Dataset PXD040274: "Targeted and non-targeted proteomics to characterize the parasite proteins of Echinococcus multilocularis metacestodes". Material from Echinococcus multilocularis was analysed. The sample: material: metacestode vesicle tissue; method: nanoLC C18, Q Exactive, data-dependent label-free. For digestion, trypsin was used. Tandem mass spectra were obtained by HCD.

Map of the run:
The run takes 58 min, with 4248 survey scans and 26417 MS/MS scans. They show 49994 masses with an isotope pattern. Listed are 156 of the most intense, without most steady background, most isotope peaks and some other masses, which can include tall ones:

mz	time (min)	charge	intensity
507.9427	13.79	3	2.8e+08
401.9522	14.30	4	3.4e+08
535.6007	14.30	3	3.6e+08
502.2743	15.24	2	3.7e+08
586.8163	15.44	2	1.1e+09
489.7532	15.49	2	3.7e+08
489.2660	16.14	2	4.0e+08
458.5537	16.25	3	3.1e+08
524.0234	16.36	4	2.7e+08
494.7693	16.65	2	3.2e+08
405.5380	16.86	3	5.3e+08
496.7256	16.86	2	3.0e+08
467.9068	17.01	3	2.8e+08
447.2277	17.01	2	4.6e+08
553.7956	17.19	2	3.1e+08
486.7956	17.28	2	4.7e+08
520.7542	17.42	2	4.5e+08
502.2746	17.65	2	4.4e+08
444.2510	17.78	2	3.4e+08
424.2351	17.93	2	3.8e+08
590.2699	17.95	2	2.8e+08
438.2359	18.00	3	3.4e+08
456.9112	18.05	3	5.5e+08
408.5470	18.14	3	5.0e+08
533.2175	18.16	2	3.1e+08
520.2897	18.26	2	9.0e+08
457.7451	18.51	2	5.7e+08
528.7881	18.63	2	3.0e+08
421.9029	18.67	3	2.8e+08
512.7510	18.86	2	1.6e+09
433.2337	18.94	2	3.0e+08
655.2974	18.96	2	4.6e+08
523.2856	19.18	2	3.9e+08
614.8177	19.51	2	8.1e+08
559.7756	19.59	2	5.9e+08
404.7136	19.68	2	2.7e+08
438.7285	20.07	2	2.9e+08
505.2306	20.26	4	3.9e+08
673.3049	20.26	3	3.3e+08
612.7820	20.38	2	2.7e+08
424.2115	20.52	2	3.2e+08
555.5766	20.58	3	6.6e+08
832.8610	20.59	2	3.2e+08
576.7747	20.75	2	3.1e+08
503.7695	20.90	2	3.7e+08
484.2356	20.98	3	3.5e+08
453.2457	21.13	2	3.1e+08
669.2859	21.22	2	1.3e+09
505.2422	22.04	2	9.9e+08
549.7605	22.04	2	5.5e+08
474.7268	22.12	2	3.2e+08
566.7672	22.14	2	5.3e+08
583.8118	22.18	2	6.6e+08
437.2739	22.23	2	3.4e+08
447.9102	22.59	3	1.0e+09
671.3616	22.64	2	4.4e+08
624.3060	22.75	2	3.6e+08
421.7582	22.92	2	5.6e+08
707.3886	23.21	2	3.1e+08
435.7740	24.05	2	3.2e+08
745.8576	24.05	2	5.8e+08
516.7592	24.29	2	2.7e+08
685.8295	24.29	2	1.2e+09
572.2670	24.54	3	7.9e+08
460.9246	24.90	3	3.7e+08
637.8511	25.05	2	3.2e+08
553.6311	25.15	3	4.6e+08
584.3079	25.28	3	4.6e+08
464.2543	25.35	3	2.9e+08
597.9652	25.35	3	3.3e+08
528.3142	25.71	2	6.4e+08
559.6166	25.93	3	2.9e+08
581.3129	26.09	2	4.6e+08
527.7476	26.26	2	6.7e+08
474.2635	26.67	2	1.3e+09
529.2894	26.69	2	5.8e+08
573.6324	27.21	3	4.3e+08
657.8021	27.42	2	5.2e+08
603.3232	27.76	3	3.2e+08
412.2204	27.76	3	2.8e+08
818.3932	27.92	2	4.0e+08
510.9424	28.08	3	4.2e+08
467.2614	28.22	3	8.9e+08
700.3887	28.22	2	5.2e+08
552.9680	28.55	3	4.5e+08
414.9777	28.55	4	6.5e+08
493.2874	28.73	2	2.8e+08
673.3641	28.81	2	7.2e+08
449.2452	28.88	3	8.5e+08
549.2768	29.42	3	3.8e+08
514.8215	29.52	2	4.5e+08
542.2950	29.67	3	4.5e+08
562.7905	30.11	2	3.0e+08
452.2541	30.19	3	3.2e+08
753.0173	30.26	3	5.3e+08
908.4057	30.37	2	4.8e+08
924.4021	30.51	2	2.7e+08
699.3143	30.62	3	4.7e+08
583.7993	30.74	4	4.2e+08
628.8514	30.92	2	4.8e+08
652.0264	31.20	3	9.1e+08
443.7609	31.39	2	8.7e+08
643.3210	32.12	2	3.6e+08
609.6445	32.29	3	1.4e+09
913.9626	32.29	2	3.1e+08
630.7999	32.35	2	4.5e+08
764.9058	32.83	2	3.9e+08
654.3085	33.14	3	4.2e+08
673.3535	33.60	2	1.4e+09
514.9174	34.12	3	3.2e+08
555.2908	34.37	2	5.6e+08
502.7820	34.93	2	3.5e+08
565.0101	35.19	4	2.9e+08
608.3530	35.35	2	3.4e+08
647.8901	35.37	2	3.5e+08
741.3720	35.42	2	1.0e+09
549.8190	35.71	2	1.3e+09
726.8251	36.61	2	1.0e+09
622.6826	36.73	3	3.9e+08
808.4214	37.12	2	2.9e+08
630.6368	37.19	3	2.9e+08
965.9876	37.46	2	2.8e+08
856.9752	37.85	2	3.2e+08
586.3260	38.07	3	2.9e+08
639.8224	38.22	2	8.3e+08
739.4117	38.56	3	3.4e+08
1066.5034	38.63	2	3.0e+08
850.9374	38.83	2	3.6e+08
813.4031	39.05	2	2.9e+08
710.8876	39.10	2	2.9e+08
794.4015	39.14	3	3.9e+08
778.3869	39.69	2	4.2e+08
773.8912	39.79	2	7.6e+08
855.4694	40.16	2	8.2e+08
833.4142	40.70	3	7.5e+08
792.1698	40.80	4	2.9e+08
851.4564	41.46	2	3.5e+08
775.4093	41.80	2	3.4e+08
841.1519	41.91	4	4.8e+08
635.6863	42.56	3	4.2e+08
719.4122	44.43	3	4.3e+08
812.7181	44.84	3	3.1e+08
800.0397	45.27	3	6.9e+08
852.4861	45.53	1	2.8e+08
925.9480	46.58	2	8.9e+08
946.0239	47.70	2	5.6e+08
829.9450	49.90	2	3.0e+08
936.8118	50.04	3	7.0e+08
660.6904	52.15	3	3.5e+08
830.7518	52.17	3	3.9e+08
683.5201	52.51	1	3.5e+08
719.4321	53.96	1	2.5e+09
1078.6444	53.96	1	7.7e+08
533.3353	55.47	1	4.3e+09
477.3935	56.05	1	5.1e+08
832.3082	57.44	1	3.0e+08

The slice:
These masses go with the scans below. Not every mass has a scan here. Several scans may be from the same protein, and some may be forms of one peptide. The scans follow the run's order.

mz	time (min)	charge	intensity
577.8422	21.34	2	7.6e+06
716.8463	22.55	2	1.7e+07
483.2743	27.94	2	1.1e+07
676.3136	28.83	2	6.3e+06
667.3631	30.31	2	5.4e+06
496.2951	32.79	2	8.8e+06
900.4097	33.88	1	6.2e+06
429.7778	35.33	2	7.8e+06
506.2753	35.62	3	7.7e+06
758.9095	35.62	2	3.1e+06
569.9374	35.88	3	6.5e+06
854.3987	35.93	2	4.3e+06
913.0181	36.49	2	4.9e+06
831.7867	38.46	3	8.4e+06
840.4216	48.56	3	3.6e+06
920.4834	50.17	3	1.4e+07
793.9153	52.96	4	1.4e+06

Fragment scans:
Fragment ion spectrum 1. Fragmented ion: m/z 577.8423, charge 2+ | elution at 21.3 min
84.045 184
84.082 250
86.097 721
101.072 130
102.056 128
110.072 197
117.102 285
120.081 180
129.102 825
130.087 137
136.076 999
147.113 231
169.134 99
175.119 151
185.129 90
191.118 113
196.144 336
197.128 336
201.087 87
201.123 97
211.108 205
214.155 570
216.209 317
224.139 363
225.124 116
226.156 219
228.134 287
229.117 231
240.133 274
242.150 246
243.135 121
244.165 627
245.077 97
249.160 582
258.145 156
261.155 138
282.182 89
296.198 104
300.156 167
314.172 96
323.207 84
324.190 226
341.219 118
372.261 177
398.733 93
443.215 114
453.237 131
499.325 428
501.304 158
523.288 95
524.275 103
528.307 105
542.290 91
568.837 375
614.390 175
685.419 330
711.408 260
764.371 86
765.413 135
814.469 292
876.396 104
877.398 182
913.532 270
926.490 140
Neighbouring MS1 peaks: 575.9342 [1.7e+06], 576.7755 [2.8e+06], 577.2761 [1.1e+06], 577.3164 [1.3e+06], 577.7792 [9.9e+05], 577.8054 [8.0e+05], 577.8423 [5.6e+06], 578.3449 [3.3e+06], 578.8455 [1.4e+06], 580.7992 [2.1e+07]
Proposed sequence: QLVEALEKPK 0.99
Interpreted peaks:
84.045 184 imm. E-H2O
84.082 250 imm. K-NH3
86.097 721 imm. L/I
101.072 130 a1
102.056 128 imm. E
110.072 197 none
117.102 285 none
120.081 180 none
129.102 825 y1-H2O
130.087 137 y1-NH3
136.076 999 none
147.113 231 y1
169.134 99 none
175.119 151 none
185.129 90 none
191.118 113 none
196.144 336 none
197.128 336 none
201.087 87 none
201.123 97 none
211.108 205 none
214.155 570 a2
216.209 317 none
224.139 363 b2-H2O
225.124 116 b2-NH3
226.156 219 y2-H2O
228.134 287 none
229.117 231 none
240.133 274 none
242.150 246 b2
243.135 121 none
244.165 627 y2
245.077 97 none
249.160 582 none
258.145 156 none
261.155 138 none
282.182 89 none
296.198 104 none
300.156 167 int VEA
314.172 96 int EAL
323.207 84 b3-H2O
324.190 226 b3-NH3
341.219 118 b3
372.261 177 y3
398.733 93 y7-H2O 2+
443.215 114 int EALE
453.237 131 b4-NH3
499.325 428 none
501.304 158 y4
523.288 95 b5-H2O
524.275 103 b5-NH3
528.307 105 none
542.290 91 none
568.837 375 precursor-H2O 2+
614.390 175 y5
685.419 330 y6
711.408 260 none
764.371 86 none
765.413 135 b7-H2O
814.469 292 y7
876.396 104 none
877.398 182 none
913.532 270 y8
926.490 140 none

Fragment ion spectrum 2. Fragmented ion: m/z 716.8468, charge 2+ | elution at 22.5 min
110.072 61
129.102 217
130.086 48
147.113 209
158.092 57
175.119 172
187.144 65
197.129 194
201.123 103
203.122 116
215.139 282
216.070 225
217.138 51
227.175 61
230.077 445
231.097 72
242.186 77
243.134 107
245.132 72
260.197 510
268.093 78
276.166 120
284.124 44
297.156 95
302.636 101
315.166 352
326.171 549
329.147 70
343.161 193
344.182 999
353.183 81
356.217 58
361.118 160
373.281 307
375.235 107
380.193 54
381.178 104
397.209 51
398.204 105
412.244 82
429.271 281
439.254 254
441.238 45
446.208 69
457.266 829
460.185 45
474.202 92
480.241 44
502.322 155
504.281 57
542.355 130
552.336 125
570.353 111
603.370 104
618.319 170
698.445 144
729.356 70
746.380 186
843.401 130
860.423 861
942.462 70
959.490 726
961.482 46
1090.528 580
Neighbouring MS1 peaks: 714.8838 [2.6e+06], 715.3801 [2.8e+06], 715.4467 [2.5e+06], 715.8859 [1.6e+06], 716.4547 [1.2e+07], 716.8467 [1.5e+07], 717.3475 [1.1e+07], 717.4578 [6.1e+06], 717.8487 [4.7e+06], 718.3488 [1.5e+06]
Proposed sequence: GGDIMVNQNEVTR 0.99
Interpreted peaks:
110.072 61 none
129.102 217 none
130.086 48 none
147.113 209 none
158.092 57 y1-NH3
175.119 172 y1
187.144 65 none
197.129 194 none
201.123 103 none
203.122 116 none
215.139 282 none
216.070 225 none
217.138 51 none
227.175 61 none
230.077 445 b3
231.097 72 none
242.186 77 none
243.134 107 none
245.132 72 none
260.197 510 none
268.093 78 none
276.166 120 y2
284.124 44 none
297.156 95 none
302.636 101 none
315.166 352 a4
326.171 549 none
329.147 70 none
343.161 193 b4
344.182 999 none
353.183 81 none
356.217 58 none
361.118 160 none
373.281 307 none
375.235 107 y3
380.193 54 none
381.178 104 none
397.209 51 none
398.204 105 none
412.244 82 none
429.271 281 none
439.254 254 none
441.238 45 none
446.208 69 a5
457.266 829 none
460.185 45 none
474.202 92 b5
480.241 44 none
502.322 155 none
504.281 57 y4
542.355 130 none
552.336 125 none
570.353 111 none
603.370 104 none
618.319 170 y5
698.445 144 none
729.356 70 y6-NH3
746.380 186 y6
843.401 130 y7-NH3
860.423 861 y7
942.462 70 y8-NH3
959.490 726 y8
961.482 46 none
1090.528 580 y9

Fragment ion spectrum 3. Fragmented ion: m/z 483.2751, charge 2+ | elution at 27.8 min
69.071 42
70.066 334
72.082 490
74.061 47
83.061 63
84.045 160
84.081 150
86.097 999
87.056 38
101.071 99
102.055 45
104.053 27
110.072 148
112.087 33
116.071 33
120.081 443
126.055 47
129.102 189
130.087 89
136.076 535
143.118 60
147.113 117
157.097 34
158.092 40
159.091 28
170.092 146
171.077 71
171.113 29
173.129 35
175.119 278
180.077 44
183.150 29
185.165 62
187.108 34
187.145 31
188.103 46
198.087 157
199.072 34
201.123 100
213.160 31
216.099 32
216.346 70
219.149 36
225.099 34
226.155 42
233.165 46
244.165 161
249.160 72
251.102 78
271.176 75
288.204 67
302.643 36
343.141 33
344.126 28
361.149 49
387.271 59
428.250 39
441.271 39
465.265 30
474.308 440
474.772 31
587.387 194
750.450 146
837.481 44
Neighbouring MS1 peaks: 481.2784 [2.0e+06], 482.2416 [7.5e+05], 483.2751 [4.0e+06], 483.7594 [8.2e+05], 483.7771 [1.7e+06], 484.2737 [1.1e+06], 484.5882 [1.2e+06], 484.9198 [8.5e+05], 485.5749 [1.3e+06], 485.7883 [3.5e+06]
Proposed sequence: QSYISVLR 0.99
Interpreted peaks:
69.071 42 none
70.066 334 none
72.082 490 imm. V
74.061 47 none
83.061 63 none
84.045 160 imm. Q-NH3
84.081 150 none
86.097 999 imm. L/I
87.056 38 none
101.071 99 a1
102.055 45 none
104.053 27 none
110.072 148 none
112.087 33 imm. R-NH3
116.071 33 none
120.081 443 none
126.055 47 none
129.102 189 none
130.087 89 none
136.076 535 imm. Y
143.118 60 none
147.113 117 none
157.097 34 none
158.092 40 y1-NH3
159.091 28 none
170.092 146 none
171.077 71 none
171.113 29 none
173.129 35 int IS-CO
175.119 278 y1
180.077 44 none
183.150 29 none
185.165 62 int VL-CO
187.108 34 int SV
187.145 31 none
188.103 46 a2
198.087 157 b2-H2O
199.072 34 b2-NH3
201.123 100 int IS
213.160 31 int VL
216.099 32 b2
216.346 70 none
219.149 36 none
225.099 34 none
226.155 42 none
233.165 46 none
244.165 161 none
249.160 72 none
251.102 78 int SY
271.176 75 y2-NH3
288.204 67 y2
302.643 36 none
343.141 33 none
344.126 28 none
361.149 49 b3-H2O
387.271 59 y3
428.250 39 none
441.271 39 none
465.265 30 none
474.308 440 y4
474.772 31 none
587.387 194 y5
750.450 146 y6
837.481 44 y7

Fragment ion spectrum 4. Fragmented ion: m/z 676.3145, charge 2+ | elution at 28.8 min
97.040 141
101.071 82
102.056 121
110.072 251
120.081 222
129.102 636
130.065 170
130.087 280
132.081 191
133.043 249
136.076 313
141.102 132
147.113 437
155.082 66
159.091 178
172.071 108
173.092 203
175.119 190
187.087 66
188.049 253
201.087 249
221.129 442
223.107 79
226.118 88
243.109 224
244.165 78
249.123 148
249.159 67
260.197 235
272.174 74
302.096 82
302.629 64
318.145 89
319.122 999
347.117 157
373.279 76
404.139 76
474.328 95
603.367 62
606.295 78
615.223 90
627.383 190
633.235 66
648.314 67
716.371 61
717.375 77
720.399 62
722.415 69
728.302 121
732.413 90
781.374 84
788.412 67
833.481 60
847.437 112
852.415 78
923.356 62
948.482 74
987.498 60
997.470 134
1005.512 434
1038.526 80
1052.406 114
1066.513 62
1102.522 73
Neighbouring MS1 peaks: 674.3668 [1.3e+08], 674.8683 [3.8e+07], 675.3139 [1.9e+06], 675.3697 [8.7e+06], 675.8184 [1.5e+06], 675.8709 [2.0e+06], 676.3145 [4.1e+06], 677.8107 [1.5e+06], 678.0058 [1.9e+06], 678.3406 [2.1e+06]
Proposed sequence: C[Carbamidomethyl]WGTDEETIIK 0.99
Interpreted peaks:
97.040 141 none
101.071 82 none
102.056 121 imm. E
110.072 251 none
120.081 222 none
129.102 636 y1-H2O
130.065 170 none
130.087 280 y1-NH3
132.081 191 none
133.043 249 a1
136.076 313 none
141.102 132 none
147.113 437 y1
155.082 66 none
159.091 178 imm. W
172.071 108 none
173.092 203 none
175.119 190 none
187.087 66 none
188.049 253 none
201.087 249 none
221.129 442 none
223.107 79 none
226.118 88 none
243.109 224 none
244.165 78 none
249.123 148 none
249.159 67 none
260.197 235 y2
272.174 74 none
302.096 82 none
302.629 64 none
318.145 89 none
319.122 999 a2
347.117 157 b2
373.279 76 y3
404.139 76 b3
474.328 95 y4
603.367 62 y5
606.295 78 none
615.223 90 none
627.383 190 none
633.235 66 none
648.314 67 none
716.371 61 none
717.375 77 none
720.399 62 none
722.415 69 none
728.302 121 none
732.413 90 y6
781.374 84 none
788.412 67 none
833.481 60 none
847.437 112 y7
852.415 78 none
923.356 62 none
948.482 74 y8
987.498 60 y9-H2O
997.470 134 none
1005.512 434 y9
1038.526 80 none
1052.406 114 none
1066.513 62 none
1102.522 73 none

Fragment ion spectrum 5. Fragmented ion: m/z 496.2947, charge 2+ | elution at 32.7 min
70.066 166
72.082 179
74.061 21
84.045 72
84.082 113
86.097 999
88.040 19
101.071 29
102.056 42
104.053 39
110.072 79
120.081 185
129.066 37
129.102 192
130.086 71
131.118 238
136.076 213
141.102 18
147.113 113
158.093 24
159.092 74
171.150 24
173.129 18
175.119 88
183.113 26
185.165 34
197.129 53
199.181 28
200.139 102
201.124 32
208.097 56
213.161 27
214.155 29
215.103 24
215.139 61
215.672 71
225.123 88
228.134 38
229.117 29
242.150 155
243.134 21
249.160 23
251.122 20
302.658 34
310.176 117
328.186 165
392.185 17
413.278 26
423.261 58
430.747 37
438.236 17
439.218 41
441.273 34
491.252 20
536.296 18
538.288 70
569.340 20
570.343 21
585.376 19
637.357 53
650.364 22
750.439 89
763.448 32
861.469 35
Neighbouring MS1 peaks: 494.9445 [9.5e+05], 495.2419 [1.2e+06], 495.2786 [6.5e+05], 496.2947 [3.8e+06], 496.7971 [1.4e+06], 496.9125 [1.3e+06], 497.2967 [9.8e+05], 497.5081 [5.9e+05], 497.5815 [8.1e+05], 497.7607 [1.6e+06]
Proposed sequence: LQIVDLYK 0.99
Interpreted peaks:
70.066 166 none
72.082 179 imm. V
74.061 21 none
84.045 72 imm. Q-NH3
84.082 113 imm. K-NH3
86.097 999 imm. L/I
88.040 19 imm. D
101.071 29 imm. Q
102.056 42 none
104.053 39 none
110.072 79 none
120.081 185 none
129.066 37 none
129.102 192 y1-H2O
130.086 71 y1-NH3
131.118 238 none
136.076 213 imm. Y
141.102 18 none
147.113 113 y1
158.093 24 none
159.092 74 none
171.150 24 none
173.129 18 none
175.119 88 none
183.113 26 none
185.165 34 int IV-CO
197.129 53 none
199.181 28 none
200.139 102 none
201.124 32 int DL-CO
208.097 56 none
213.161 27 int IV
214.155 29 a2
215.103 24 int VD
215.139 61 none
215.672 71 none
225.123 88 b2-NH3
228.134 38 none
229.117 29 int DL
242.150 155 b2
243.134 21 none
249.160 23 none
251.122 20 none
302.658 34 none
310.176 117 y2
328.186 165 int IVD
392.185 17 int DLY
413.278 26 none
423.261 58 y3
430.747 37 y7-H2O 2+
438.236 17 none
439.218 41 none
441.273 34 int IVDL
491.252 20 int VDLY
536.296 18 none
538.288 70 y4
569.340 20 none
570.343 21 none
585.376 19 none
637.357 53 y5
650.364 22 none
750.439 89 y6
763.448 32 none
861.469 35 y7-NH3

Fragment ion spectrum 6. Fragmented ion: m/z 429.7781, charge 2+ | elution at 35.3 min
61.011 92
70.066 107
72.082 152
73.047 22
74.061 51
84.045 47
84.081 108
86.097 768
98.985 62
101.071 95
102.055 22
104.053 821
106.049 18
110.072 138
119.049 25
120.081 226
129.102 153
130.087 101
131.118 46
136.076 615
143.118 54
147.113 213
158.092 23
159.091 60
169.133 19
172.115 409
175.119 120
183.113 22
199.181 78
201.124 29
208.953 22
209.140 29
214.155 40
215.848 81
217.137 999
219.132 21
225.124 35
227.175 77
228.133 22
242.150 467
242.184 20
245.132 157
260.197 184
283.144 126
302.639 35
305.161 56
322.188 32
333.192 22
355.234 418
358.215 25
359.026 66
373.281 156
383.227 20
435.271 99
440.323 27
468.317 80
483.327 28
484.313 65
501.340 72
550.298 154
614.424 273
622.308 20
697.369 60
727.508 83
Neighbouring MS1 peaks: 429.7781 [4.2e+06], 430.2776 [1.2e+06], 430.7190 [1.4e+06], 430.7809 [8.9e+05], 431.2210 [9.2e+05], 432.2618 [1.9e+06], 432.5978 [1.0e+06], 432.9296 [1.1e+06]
Proposed sequence: MLLQILK 0.99
Interpreted peaks:
61.011 92 none
70.066 107 none
72.082 152 none
73.047 22 none
74.061 51 none
84.045 47 imm. Q-NH3
84.081 108 imm. K-NH3
86.097 768 imm. L/I
98.985 62 none
101.071 95 imm. Q
102.055 22 none
104.053 821 imm. M
106.049 18 none
110.072 138 none
119.049 25 none
120.081 226 none
129.102 153 y1-H2O
130.087 101 y1-NH3
131.118 46 none
136.076 615 none
143.118 54 none
147.113 213 y1
158.092 23 none
159.091 60 none
169.133 19 none
172.115 409 none
175.119 120 none
183.113 22 none
199.181 78 int LL-CO
201.124 29 none
208.953 22 none
209.140 29 none
214.155 40 int LQ-CO
215.848 81 none
217.137 999 a2
219.132 21 none
225.124 35 none
227.175 77 int LL
228.133 22 none
242.150 467 int LQ
242.184 20 y2-H2O
245.132 157 b2
260.197 184 y2
283.144 126 none
302.639 35 none
305.161 56 none
322.188 32 none
333.192 22 none
355.234 418 int LLQ
358.215 25 b3
359.026 66 none
373.281 156 y3
383.227 20 none
435.271 99 none
440.323 27 none
468.317 80 int LLQI
483.327 28 y4-H2O
484.313 65 y4-NH3
501.340 72 y4
550.298 154 none
614.424 273 y5
622.308 20 none
697.369 60 none
727.508 83 y6

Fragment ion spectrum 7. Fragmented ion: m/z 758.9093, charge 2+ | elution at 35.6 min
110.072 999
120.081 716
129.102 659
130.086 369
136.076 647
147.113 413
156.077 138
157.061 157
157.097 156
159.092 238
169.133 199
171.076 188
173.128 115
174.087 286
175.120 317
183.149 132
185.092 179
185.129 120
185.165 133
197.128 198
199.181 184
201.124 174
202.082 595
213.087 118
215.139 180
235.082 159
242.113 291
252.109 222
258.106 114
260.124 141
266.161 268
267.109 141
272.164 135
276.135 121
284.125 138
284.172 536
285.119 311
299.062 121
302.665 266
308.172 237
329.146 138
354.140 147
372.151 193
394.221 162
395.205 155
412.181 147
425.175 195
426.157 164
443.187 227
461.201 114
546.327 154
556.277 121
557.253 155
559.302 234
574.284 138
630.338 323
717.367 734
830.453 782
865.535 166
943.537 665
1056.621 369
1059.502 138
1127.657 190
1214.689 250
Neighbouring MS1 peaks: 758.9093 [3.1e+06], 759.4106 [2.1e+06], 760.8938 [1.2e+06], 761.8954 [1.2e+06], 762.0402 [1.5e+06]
Proposed sequence: NSTSALLLSAFQHK 0.99
Interpreted peaks:
110.072 999 imm. H
120.081 716 imm. F
129.102 659 y1-H2O
130.086 369 y1-NH3
136.076 647 none
147.113 413 y1
156.077 138 none
157.061 157 none
157.097 156 none
159.092 238 none
169.133 199 none
171.076 188 none
173.128 115 int LS-CO
174.087 286 a2
175.120 317 none
183.149 132 none
185.092 179 none
185.129 120 int AL
185.165 133 none
197.128 198 none
199.181 184 none
201.124 174 int LS
202.082 595 b2
213.087 118 none
215.139 180 none
235.082 159 none
242.113 291 int TSA-H2O
252.109 222 none
258.106 114 none
260.124 141 int TSA
266.161 268 y2-H2O
267.109 141 none
272.164 135 none
276.135 121 int FQ
284.125 138 none
284.172 536 y2
285.119 311 b3-H2O
299.062 121 none
302.665 266 none
308.172 237 none
329.146 138 none
354.140 147 none
372.151 193 b4-H2O
394.221 162 y3-H2O
395.205 155 y3-NH3
412.181 147 none
425.175 195 none
426.157 164 none
443.187 227 b5-H2O
461.201 114 b5
546.327 154 none
556.277 121 b6-H2O
557.253 155 b6-NH3
559.302 234 y4
574.284 138 b6
630.338 323 y5
717.367 734 y6
830.453 782 y7
865.535 166 none
943.537 665 y8
1056.621 369 y9
1059.502 138 none
1127.657 190 y10
1214.689 250 y11

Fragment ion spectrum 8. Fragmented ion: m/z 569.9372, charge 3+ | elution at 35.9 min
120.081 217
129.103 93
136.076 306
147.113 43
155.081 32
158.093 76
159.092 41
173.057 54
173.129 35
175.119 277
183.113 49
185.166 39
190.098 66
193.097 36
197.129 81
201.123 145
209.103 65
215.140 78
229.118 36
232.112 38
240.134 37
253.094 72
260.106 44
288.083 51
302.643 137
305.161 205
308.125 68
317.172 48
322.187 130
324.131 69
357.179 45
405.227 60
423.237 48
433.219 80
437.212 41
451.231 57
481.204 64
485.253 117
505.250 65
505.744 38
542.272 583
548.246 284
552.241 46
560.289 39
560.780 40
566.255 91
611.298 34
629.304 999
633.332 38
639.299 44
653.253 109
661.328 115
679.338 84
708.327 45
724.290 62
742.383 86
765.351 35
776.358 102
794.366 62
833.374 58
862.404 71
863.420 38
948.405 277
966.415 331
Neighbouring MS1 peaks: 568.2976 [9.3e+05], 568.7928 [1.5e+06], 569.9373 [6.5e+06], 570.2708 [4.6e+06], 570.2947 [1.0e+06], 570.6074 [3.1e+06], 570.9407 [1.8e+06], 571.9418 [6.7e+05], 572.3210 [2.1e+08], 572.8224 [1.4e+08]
Proposed sequence: ELAHDLDGDLSGYFR 0.99
Interpreted peaks:
120.081 217 imm. F
129.103 93 none
136.076 306 imm. Y
147.113 43 none
155.081 32 none
158.093 76 y1-NH3
159.092 41 none
173.057 54 int DG
173.129 35 int LS-CO
175.119 277 y1
183.113 49 int LS-H2O
185.166 39 none
190.098 66 none
193.097 36 none
197.129 81 none
201.123 145 int LS
209.103 65 int AH
215.140 78 a2
229.118 36 int DL
232.112 38 none
240.134 37 none
253.094 72 int HD
260.106 44 none
288.083 51 int DGD
302.643 137 none
305.161 205 y2-NH3
308.125 68 int SGY
317.172 48 none
322.187 130 y2
324.131 69 int AHD
357.179 45 none
405.227 60 none
423.237 48 a4
433.219 80 b4-H2O
437.212 41 int LAHD
451.231 57 b4
481.204 64 int HDLD
485.253 117 y3
505.250 65 none
505.744 38 none
542.272 583 y4
548.246 284 b5-H2O
552.241 46 none
560.289 39 none
560.780 40 none
566.255 91 b5
611.298 34 y5-H2O
629.304 999 y5
633.332 38 none
639.299 44 none
653.253 109 none
661.328 115 b6-H2O
679.338 84 b6
708.327 45 none
724.290 62 none
742.383 86 y6
765.351 35 none
776.358 102 b7-H2O
794.366 62 b7
833.374 58 b8-H2O
862.404 71 none
863.420 38 none
948.405 277 b9-H2O
966.415 331 b9

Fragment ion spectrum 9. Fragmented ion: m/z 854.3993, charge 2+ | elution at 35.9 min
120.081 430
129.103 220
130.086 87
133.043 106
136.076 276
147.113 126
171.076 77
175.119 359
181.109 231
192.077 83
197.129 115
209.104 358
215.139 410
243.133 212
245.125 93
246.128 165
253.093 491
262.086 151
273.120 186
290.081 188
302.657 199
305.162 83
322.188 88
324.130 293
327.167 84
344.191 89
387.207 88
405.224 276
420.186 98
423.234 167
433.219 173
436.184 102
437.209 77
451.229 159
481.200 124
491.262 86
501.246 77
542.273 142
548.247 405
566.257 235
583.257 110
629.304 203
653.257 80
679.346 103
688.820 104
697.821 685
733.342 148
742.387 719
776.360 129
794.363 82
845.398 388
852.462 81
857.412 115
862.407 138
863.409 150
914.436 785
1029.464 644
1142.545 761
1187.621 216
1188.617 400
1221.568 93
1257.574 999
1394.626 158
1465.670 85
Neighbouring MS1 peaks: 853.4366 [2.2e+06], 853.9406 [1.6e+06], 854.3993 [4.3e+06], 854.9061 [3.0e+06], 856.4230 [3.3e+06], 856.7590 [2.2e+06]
The same neutral mass as scan 8, in a different charge state and at about the same time. Shared peaks include scan 8's b5, b6, b7, y1, y2, y4, y5 and y6.
Proposed sequence: ELAHDLDGDLSGYFR 0.99
Interpreted peaks:
120.081 430 imm. F
129.103 220 none
130.086 87 none
133.043 106 none
136.076 276 imm. Y
147.113 126 none
171.076 77 none
175.119 359 y1
181.109 231 int AH-CO
192.077 83 none
197.129 115 none
209.104 358 int AH
215.139 410 a2
243.133 212 b2
245.125 93 none
246.128 165 none
253.093 491 int HD
262.086 151 none
273.120 186 none
290.081 188 none
302.657 199 none
305.162 83 y2-NH3
322.188 88 y2
324.130 293 int AHD
327.167 84 none
344.191 89 none
387.207 88 none
405.224 276 none
420.186 98 none
423.234 167 a4
433.219 173 b4-H2O
436.184 102 none
437.209 77 none
451.229 159 b4
481.200 124 int HDLD
491.262 86 none
501.246 77 none
542.273 142 y4
548.247 405 b5-H2O
566.257 235 b5
583.257 110 none
629.304 203 y5
653.257 80 none
679.346 103 b6
688.820 104 y12-H2O 2+
697.821 685 y12 2+
733.342 148 y13 2+
742.387 719 y6
776.360 129 b7-H2O
794.363 82 b7
845.398 388 precursor-H2O 2+
852.462 81 none
857.412 115 y7
862.407 138 none
863.409 150 none
914.436 785 y8
1029.464 644 y9
1142.545 761 y10
1187.621 216 none
1188.617 400 none
1221.568 93 none
1257.574 999 y11
1394.626 158 y12
1465.670 85 y13

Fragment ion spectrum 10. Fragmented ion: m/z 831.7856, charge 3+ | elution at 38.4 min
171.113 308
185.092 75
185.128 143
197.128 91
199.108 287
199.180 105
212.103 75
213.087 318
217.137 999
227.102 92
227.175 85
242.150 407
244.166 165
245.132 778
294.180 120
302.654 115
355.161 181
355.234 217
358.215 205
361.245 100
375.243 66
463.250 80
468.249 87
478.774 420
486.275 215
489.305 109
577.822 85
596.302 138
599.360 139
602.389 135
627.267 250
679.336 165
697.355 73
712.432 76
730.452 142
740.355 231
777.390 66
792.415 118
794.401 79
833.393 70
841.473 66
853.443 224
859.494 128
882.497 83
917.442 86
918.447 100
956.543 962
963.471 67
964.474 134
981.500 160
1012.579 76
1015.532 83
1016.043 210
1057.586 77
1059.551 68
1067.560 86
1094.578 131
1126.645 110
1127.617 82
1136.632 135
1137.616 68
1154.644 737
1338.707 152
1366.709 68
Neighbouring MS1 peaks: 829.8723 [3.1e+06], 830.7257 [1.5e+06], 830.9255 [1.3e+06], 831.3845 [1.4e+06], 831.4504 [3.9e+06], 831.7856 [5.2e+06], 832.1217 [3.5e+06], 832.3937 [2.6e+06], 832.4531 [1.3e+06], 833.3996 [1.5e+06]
Proposed sequence: MLLQILKGDNPDPTPEQLQTIK isolated at M+1 0.98
Interpreted peaks:
171.113 308 int PT-CO
185.092 75 int PD-CO
185.128 143 none
197.128 91 none
199.108 287 int PT
199.180 105 int LL-CO
212.103 75 int NP
213.087 318 int PD
217.137 999 a2
227.102 92 int PE
227.175 85 int LL
242.150 407 int LQ
244.166 165 none
245.132 778 b2
294.180 120 none
302.654 115 none
355.161 181 int PEQ
355.234 217 int LLQ
358.215 205 b3
361.245 100 y3
375.243 66 none
463.250 80 none
468.249 87 int PEQL
478.774 420 y8 2+
486.275 215 b4
489.305 109 y4
577.822 85 y10 2+
596.302 138 int PEQLQ
599.360 139 b5
602.389 135 y5
627.267 250 none
679.336 165 none
697.355 73 int PEQLQT
712.432 76 b6
730.452 142 y6
740.355 231 none
777.390 66 none
792.415 118 none
794.401 79 none
833.393 70 none
841.473 66 y7-H2O
853.443 224 none
859.494 128 y7
882.497 83 none
917.442 86 none
918.447 100 none
956.543 962 y8
963.471 67 none
964.474 134 none
981.500 160 none
1012.579 76 b9
1015.532 83 none
1016.043 210 none
1057.586 77 y9
1059.551 68 y19-NH3 2+
1067.560 86 none
1094.578 131 none
1126.645 110 b10
1127.617 82 none
1136.632 135 y10-H2O
1137.616 68 y10-NH3
1154.644 737 y10
1338.707 152 b12
1366.709 68 y12

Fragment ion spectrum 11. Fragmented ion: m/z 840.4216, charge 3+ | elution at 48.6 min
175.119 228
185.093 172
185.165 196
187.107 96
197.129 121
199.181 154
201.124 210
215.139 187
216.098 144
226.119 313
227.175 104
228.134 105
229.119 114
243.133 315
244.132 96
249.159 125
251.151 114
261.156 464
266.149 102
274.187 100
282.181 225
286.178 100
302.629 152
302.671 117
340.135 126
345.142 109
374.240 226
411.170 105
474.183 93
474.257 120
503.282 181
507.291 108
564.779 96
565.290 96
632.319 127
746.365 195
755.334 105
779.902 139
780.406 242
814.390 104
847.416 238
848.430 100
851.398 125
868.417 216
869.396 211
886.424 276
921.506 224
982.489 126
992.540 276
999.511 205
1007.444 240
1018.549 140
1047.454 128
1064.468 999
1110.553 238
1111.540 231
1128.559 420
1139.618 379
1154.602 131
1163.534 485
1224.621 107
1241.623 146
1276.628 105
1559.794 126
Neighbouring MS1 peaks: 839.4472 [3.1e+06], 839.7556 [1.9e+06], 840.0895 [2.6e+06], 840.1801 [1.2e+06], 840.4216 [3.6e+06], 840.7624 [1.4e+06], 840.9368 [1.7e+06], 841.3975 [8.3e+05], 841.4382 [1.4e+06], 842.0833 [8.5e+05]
Proposed sequence: GVGTNENTIIEIIVGC[Carbamidomethyl]TNEEINK isolated at M+2 0.99
Interpreted peaks:
175.119 228 none
185.093 172 none
185.165 196 none
187.107 96 none
197.129 121 int TI-H2O
199.181 154 int II-CO
201.124 210 none
215.139 187 int TI
216.098 144 int TN
226.119 313 none
227.175 104 int II
228.134 105 int IN
229.119 114 none
243.133 315 int IE
244.132 96 y2-NH3
249.159 125 none
251.151 114 none
261.156 464 y2
266.149 102 none
274.187 100 none
282.181 225 none
286.178 100 none
302.629 152 none
302.671 117 none
340.135 126 none
345.142 109 int TNE
374.240 226 y3
411.170 105 none
474.183 93 int TNEE
474.257 120 none
503.282 181 y4
507.291 108 none
564.779 96 none
565.290 96 none
632.319 127 y5
746.365 195 y6
755.334 105 b8-H2O
779.902 139 none
780.406 242 none
814.390 104 none
847.416 238 y7
848.430 100 none
851.398 125 none
868.417 216 b9-H2O
869.396 211 b9-NH3
886.424 276 b9
921.506 224 none
982.489 126 b10-NH3
992.540 276 none
999.511 205 b10
1007.444 240 y8
1018.549 140 none
1047.454 128 none
1064.468 999 y9
1110.553 238 b11-H2O
1111.540 231 none
1128.559 420 b11
1139.618 379 none
1154.602 131 none
1163.534 485 y10
1224.621 107 b12-NH3
1241.623 146 none
1276.628 105 y11
1559.794 126 none

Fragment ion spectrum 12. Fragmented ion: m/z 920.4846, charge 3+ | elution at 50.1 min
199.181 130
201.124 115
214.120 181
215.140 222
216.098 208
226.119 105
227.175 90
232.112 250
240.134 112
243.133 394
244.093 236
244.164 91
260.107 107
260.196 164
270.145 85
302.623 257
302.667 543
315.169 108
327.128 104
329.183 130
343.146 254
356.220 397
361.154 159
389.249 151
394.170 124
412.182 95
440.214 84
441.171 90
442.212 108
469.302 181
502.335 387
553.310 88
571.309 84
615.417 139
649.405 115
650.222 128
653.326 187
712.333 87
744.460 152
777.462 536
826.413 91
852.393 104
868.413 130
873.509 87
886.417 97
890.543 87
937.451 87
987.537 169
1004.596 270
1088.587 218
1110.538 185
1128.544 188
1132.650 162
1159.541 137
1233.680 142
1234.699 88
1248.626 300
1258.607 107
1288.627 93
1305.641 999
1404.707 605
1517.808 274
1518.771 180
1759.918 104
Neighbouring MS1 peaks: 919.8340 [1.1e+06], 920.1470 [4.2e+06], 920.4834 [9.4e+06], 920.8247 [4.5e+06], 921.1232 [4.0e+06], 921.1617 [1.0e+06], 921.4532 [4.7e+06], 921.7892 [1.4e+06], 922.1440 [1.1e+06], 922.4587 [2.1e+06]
Proposed sequence: GVGTNENTIIEIIVGC[Carbamidomethyl]TNEEINKLK isolated at M+1 0.99
Interpreted peaks:
199.181 130 int II-CO
201.124 115 none
214.120 181 b3
215.140 222 int TI
216.098 208 int TN
226.119 105 none
227.175 90 int II
232.112 250 none
240.134 112 none
243.133 394 int IE
244.093 236 int NE
244.164 91 none
260.107 107 none
260.196 164 y2
270.145 85 none
302.623 257 none
302.667 543 none
315.169 108 b4
327.128 104 none
329.183 130 int NTI
343.146 254 none
356.220 397 int IIE
361.154 159 none
389.249 151 none
394.170 124 none
412.182 95 b5-NH3
440.214 84 none
441.171 90 none
442.212 108 none
469.302 181 int IIEI
502.335 387 y4
553.310 88 none
571.309 84 none
615.417 139 y5
649.405 115 none
650.222 128 none
653.326 187 y11 2+
712.333 87 none
744.460 152 y6
777.462 536 none
826.413 91 none
852.393 104 none
868.413 130 b9-H2O
873.509 87 y7
886.417 97 b9
890.543 87 none
937.451 87 none
987.537 169 y8
1004.596 270 none
1088.587 218 y9
1110.538 185 b11-H2O
1128.544 188 b11
1132.650 162 none
1159.541 137 none
1233.680 142 none
1234.699 88 none
1248.626 300 y10
1258.607 107 none
1288.627 93 y11-NH3
1305.641 999 y11
1404.707 605 y12
1517.808 274 y13
1518.771 180 none
1759.918 104 y15

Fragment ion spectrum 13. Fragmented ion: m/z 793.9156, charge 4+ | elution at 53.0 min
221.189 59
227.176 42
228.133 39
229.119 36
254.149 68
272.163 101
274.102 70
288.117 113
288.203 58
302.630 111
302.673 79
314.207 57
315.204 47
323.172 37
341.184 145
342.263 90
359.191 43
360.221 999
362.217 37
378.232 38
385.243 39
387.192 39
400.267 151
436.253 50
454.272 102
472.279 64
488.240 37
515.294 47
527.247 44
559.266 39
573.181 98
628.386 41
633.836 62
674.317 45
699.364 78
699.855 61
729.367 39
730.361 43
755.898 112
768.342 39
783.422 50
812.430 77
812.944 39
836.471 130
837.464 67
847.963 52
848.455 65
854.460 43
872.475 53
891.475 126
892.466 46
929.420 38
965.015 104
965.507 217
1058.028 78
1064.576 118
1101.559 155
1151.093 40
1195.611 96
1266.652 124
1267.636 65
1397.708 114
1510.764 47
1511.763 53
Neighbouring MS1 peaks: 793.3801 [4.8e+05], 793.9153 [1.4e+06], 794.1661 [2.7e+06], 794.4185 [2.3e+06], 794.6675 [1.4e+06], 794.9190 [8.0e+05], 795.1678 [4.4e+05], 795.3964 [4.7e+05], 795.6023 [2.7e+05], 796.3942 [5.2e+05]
Proposed sequence: SLISAISEAVSGEFSALLMAMVEHAIDRPK 0.99
Interpreted peaks:
221.189 59 none
227.176 42 int LI
228.133 39 none
229.119 36 int VE
254.149 68 int ISA-H2O
272.163 101 int ISA
274.102 70 int SGE
288.117 113 int SEA
288.203 58 none
302.630 111 none
302.673 79 none
314.207 57 b3
315.204 47 none
323.172 37 none
341.184 145 none
342.263 90 none
359.191 43 int SAIS
360.221 999 none
362.217 37 none
378.232 38 none
385.243 39 int LISA
387.192 39 none
400.267 151 y3
436.253 50 none
454.272 102 b5-H2O
472.279 64 b5
488.240 37 none
515.294 47 y4
527.247 44 none
559.266 39 none
573.181 98 none
628.386 41 y5
633.836 62 y11 2+
674.317 45 none
699.364 78 y12 2+
699.855 61 none
729.367 39 none
730.361 43 none
755.898 112 y13 2+
768.342 39 none
783.422 50 b8-H2O
812.430 77 y14 2+
812.944 39 none
836.471 130 y7
837.464 67 none
847.963 52 y15 2+
848.455 65 none
854.460 43 b9-H2O
872.475 53 b9
891.475 126 y16 2+
892.466 46 none
929.420 38 none
965.015 104 y17 2+
965.507 217 y8
1058.028 78 y19 2+
1064.576 118 y9
1101.559 155 y20 2+
1151.093 40 y21 2+
1195.611 96 y10
1266.652 124 y11
1267.636 65 none
1397.708 114 y12
1510.764 47 y13
1511.763 53 y13 M+1

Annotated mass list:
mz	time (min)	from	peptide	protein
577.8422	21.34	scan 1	QLVEALEKPK	Annexin (A0A087W0H7)
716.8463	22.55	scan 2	GGDIMVNQNEVTR	Annexin (A0A087W0H7)
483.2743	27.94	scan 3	QSYISVLR	Annexin (A0A087W0H7)
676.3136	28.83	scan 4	C[Carbamidomethyl]WGTDEETIIK	Annexin (A0A087W0H7)
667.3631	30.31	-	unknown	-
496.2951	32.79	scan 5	LQIVDLYK	Annexin (A0A087W0H7)
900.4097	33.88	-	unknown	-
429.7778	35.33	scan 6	MLLQILK	Annexin (A0A087W0H7)
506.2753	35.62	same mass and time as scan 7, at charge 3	NSTSALLLSAFQHK	Annexin (A0A087W0H7)
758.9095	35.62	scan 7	NSTSALLLSAFQHK	Annexin (A0A087W0H7)
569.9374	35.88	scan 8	ELAHDLDGDLSGYFR	Annexin (A0A087W0H7)
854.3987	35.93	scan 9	ELAHDLDGDLSGYFR	Annexin (A0A087W0H7)
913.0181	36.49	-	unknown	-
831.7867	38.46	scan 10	MLLQILKGDNPDPTPEQLQTIK isolated at M+1	Annexin (A0A087W0H7)
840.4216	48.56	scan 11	GVGTNENTIIEIIVGC[Carbamidomethyl]TNEEINK isolated at M+2	Annexin (A0A087W0H7)
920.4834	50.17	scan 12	GVGTNENTIIEIIVGC[Carbamidomethyl]TNEEINKLK isolated at M+1	Annexin (A0A087W0H7)
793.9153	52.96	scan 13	SLISAISEAVSGEFSALLMAMVEHAIDRPK	Annexin (A0A087W0H7)

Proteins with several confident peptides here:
- Scans 1, 2, 3, 4, 5, 6, 7, 8, 9, 10, 11, 12 and 13: 12 peptides of Annexin (EmuJ_000193700, A0A087W0H7). These scans cover residues 44-54, 65-72, 78-92, 116-148, 174-195, 198-210, 214-237 and 256-285 of its 354 residues.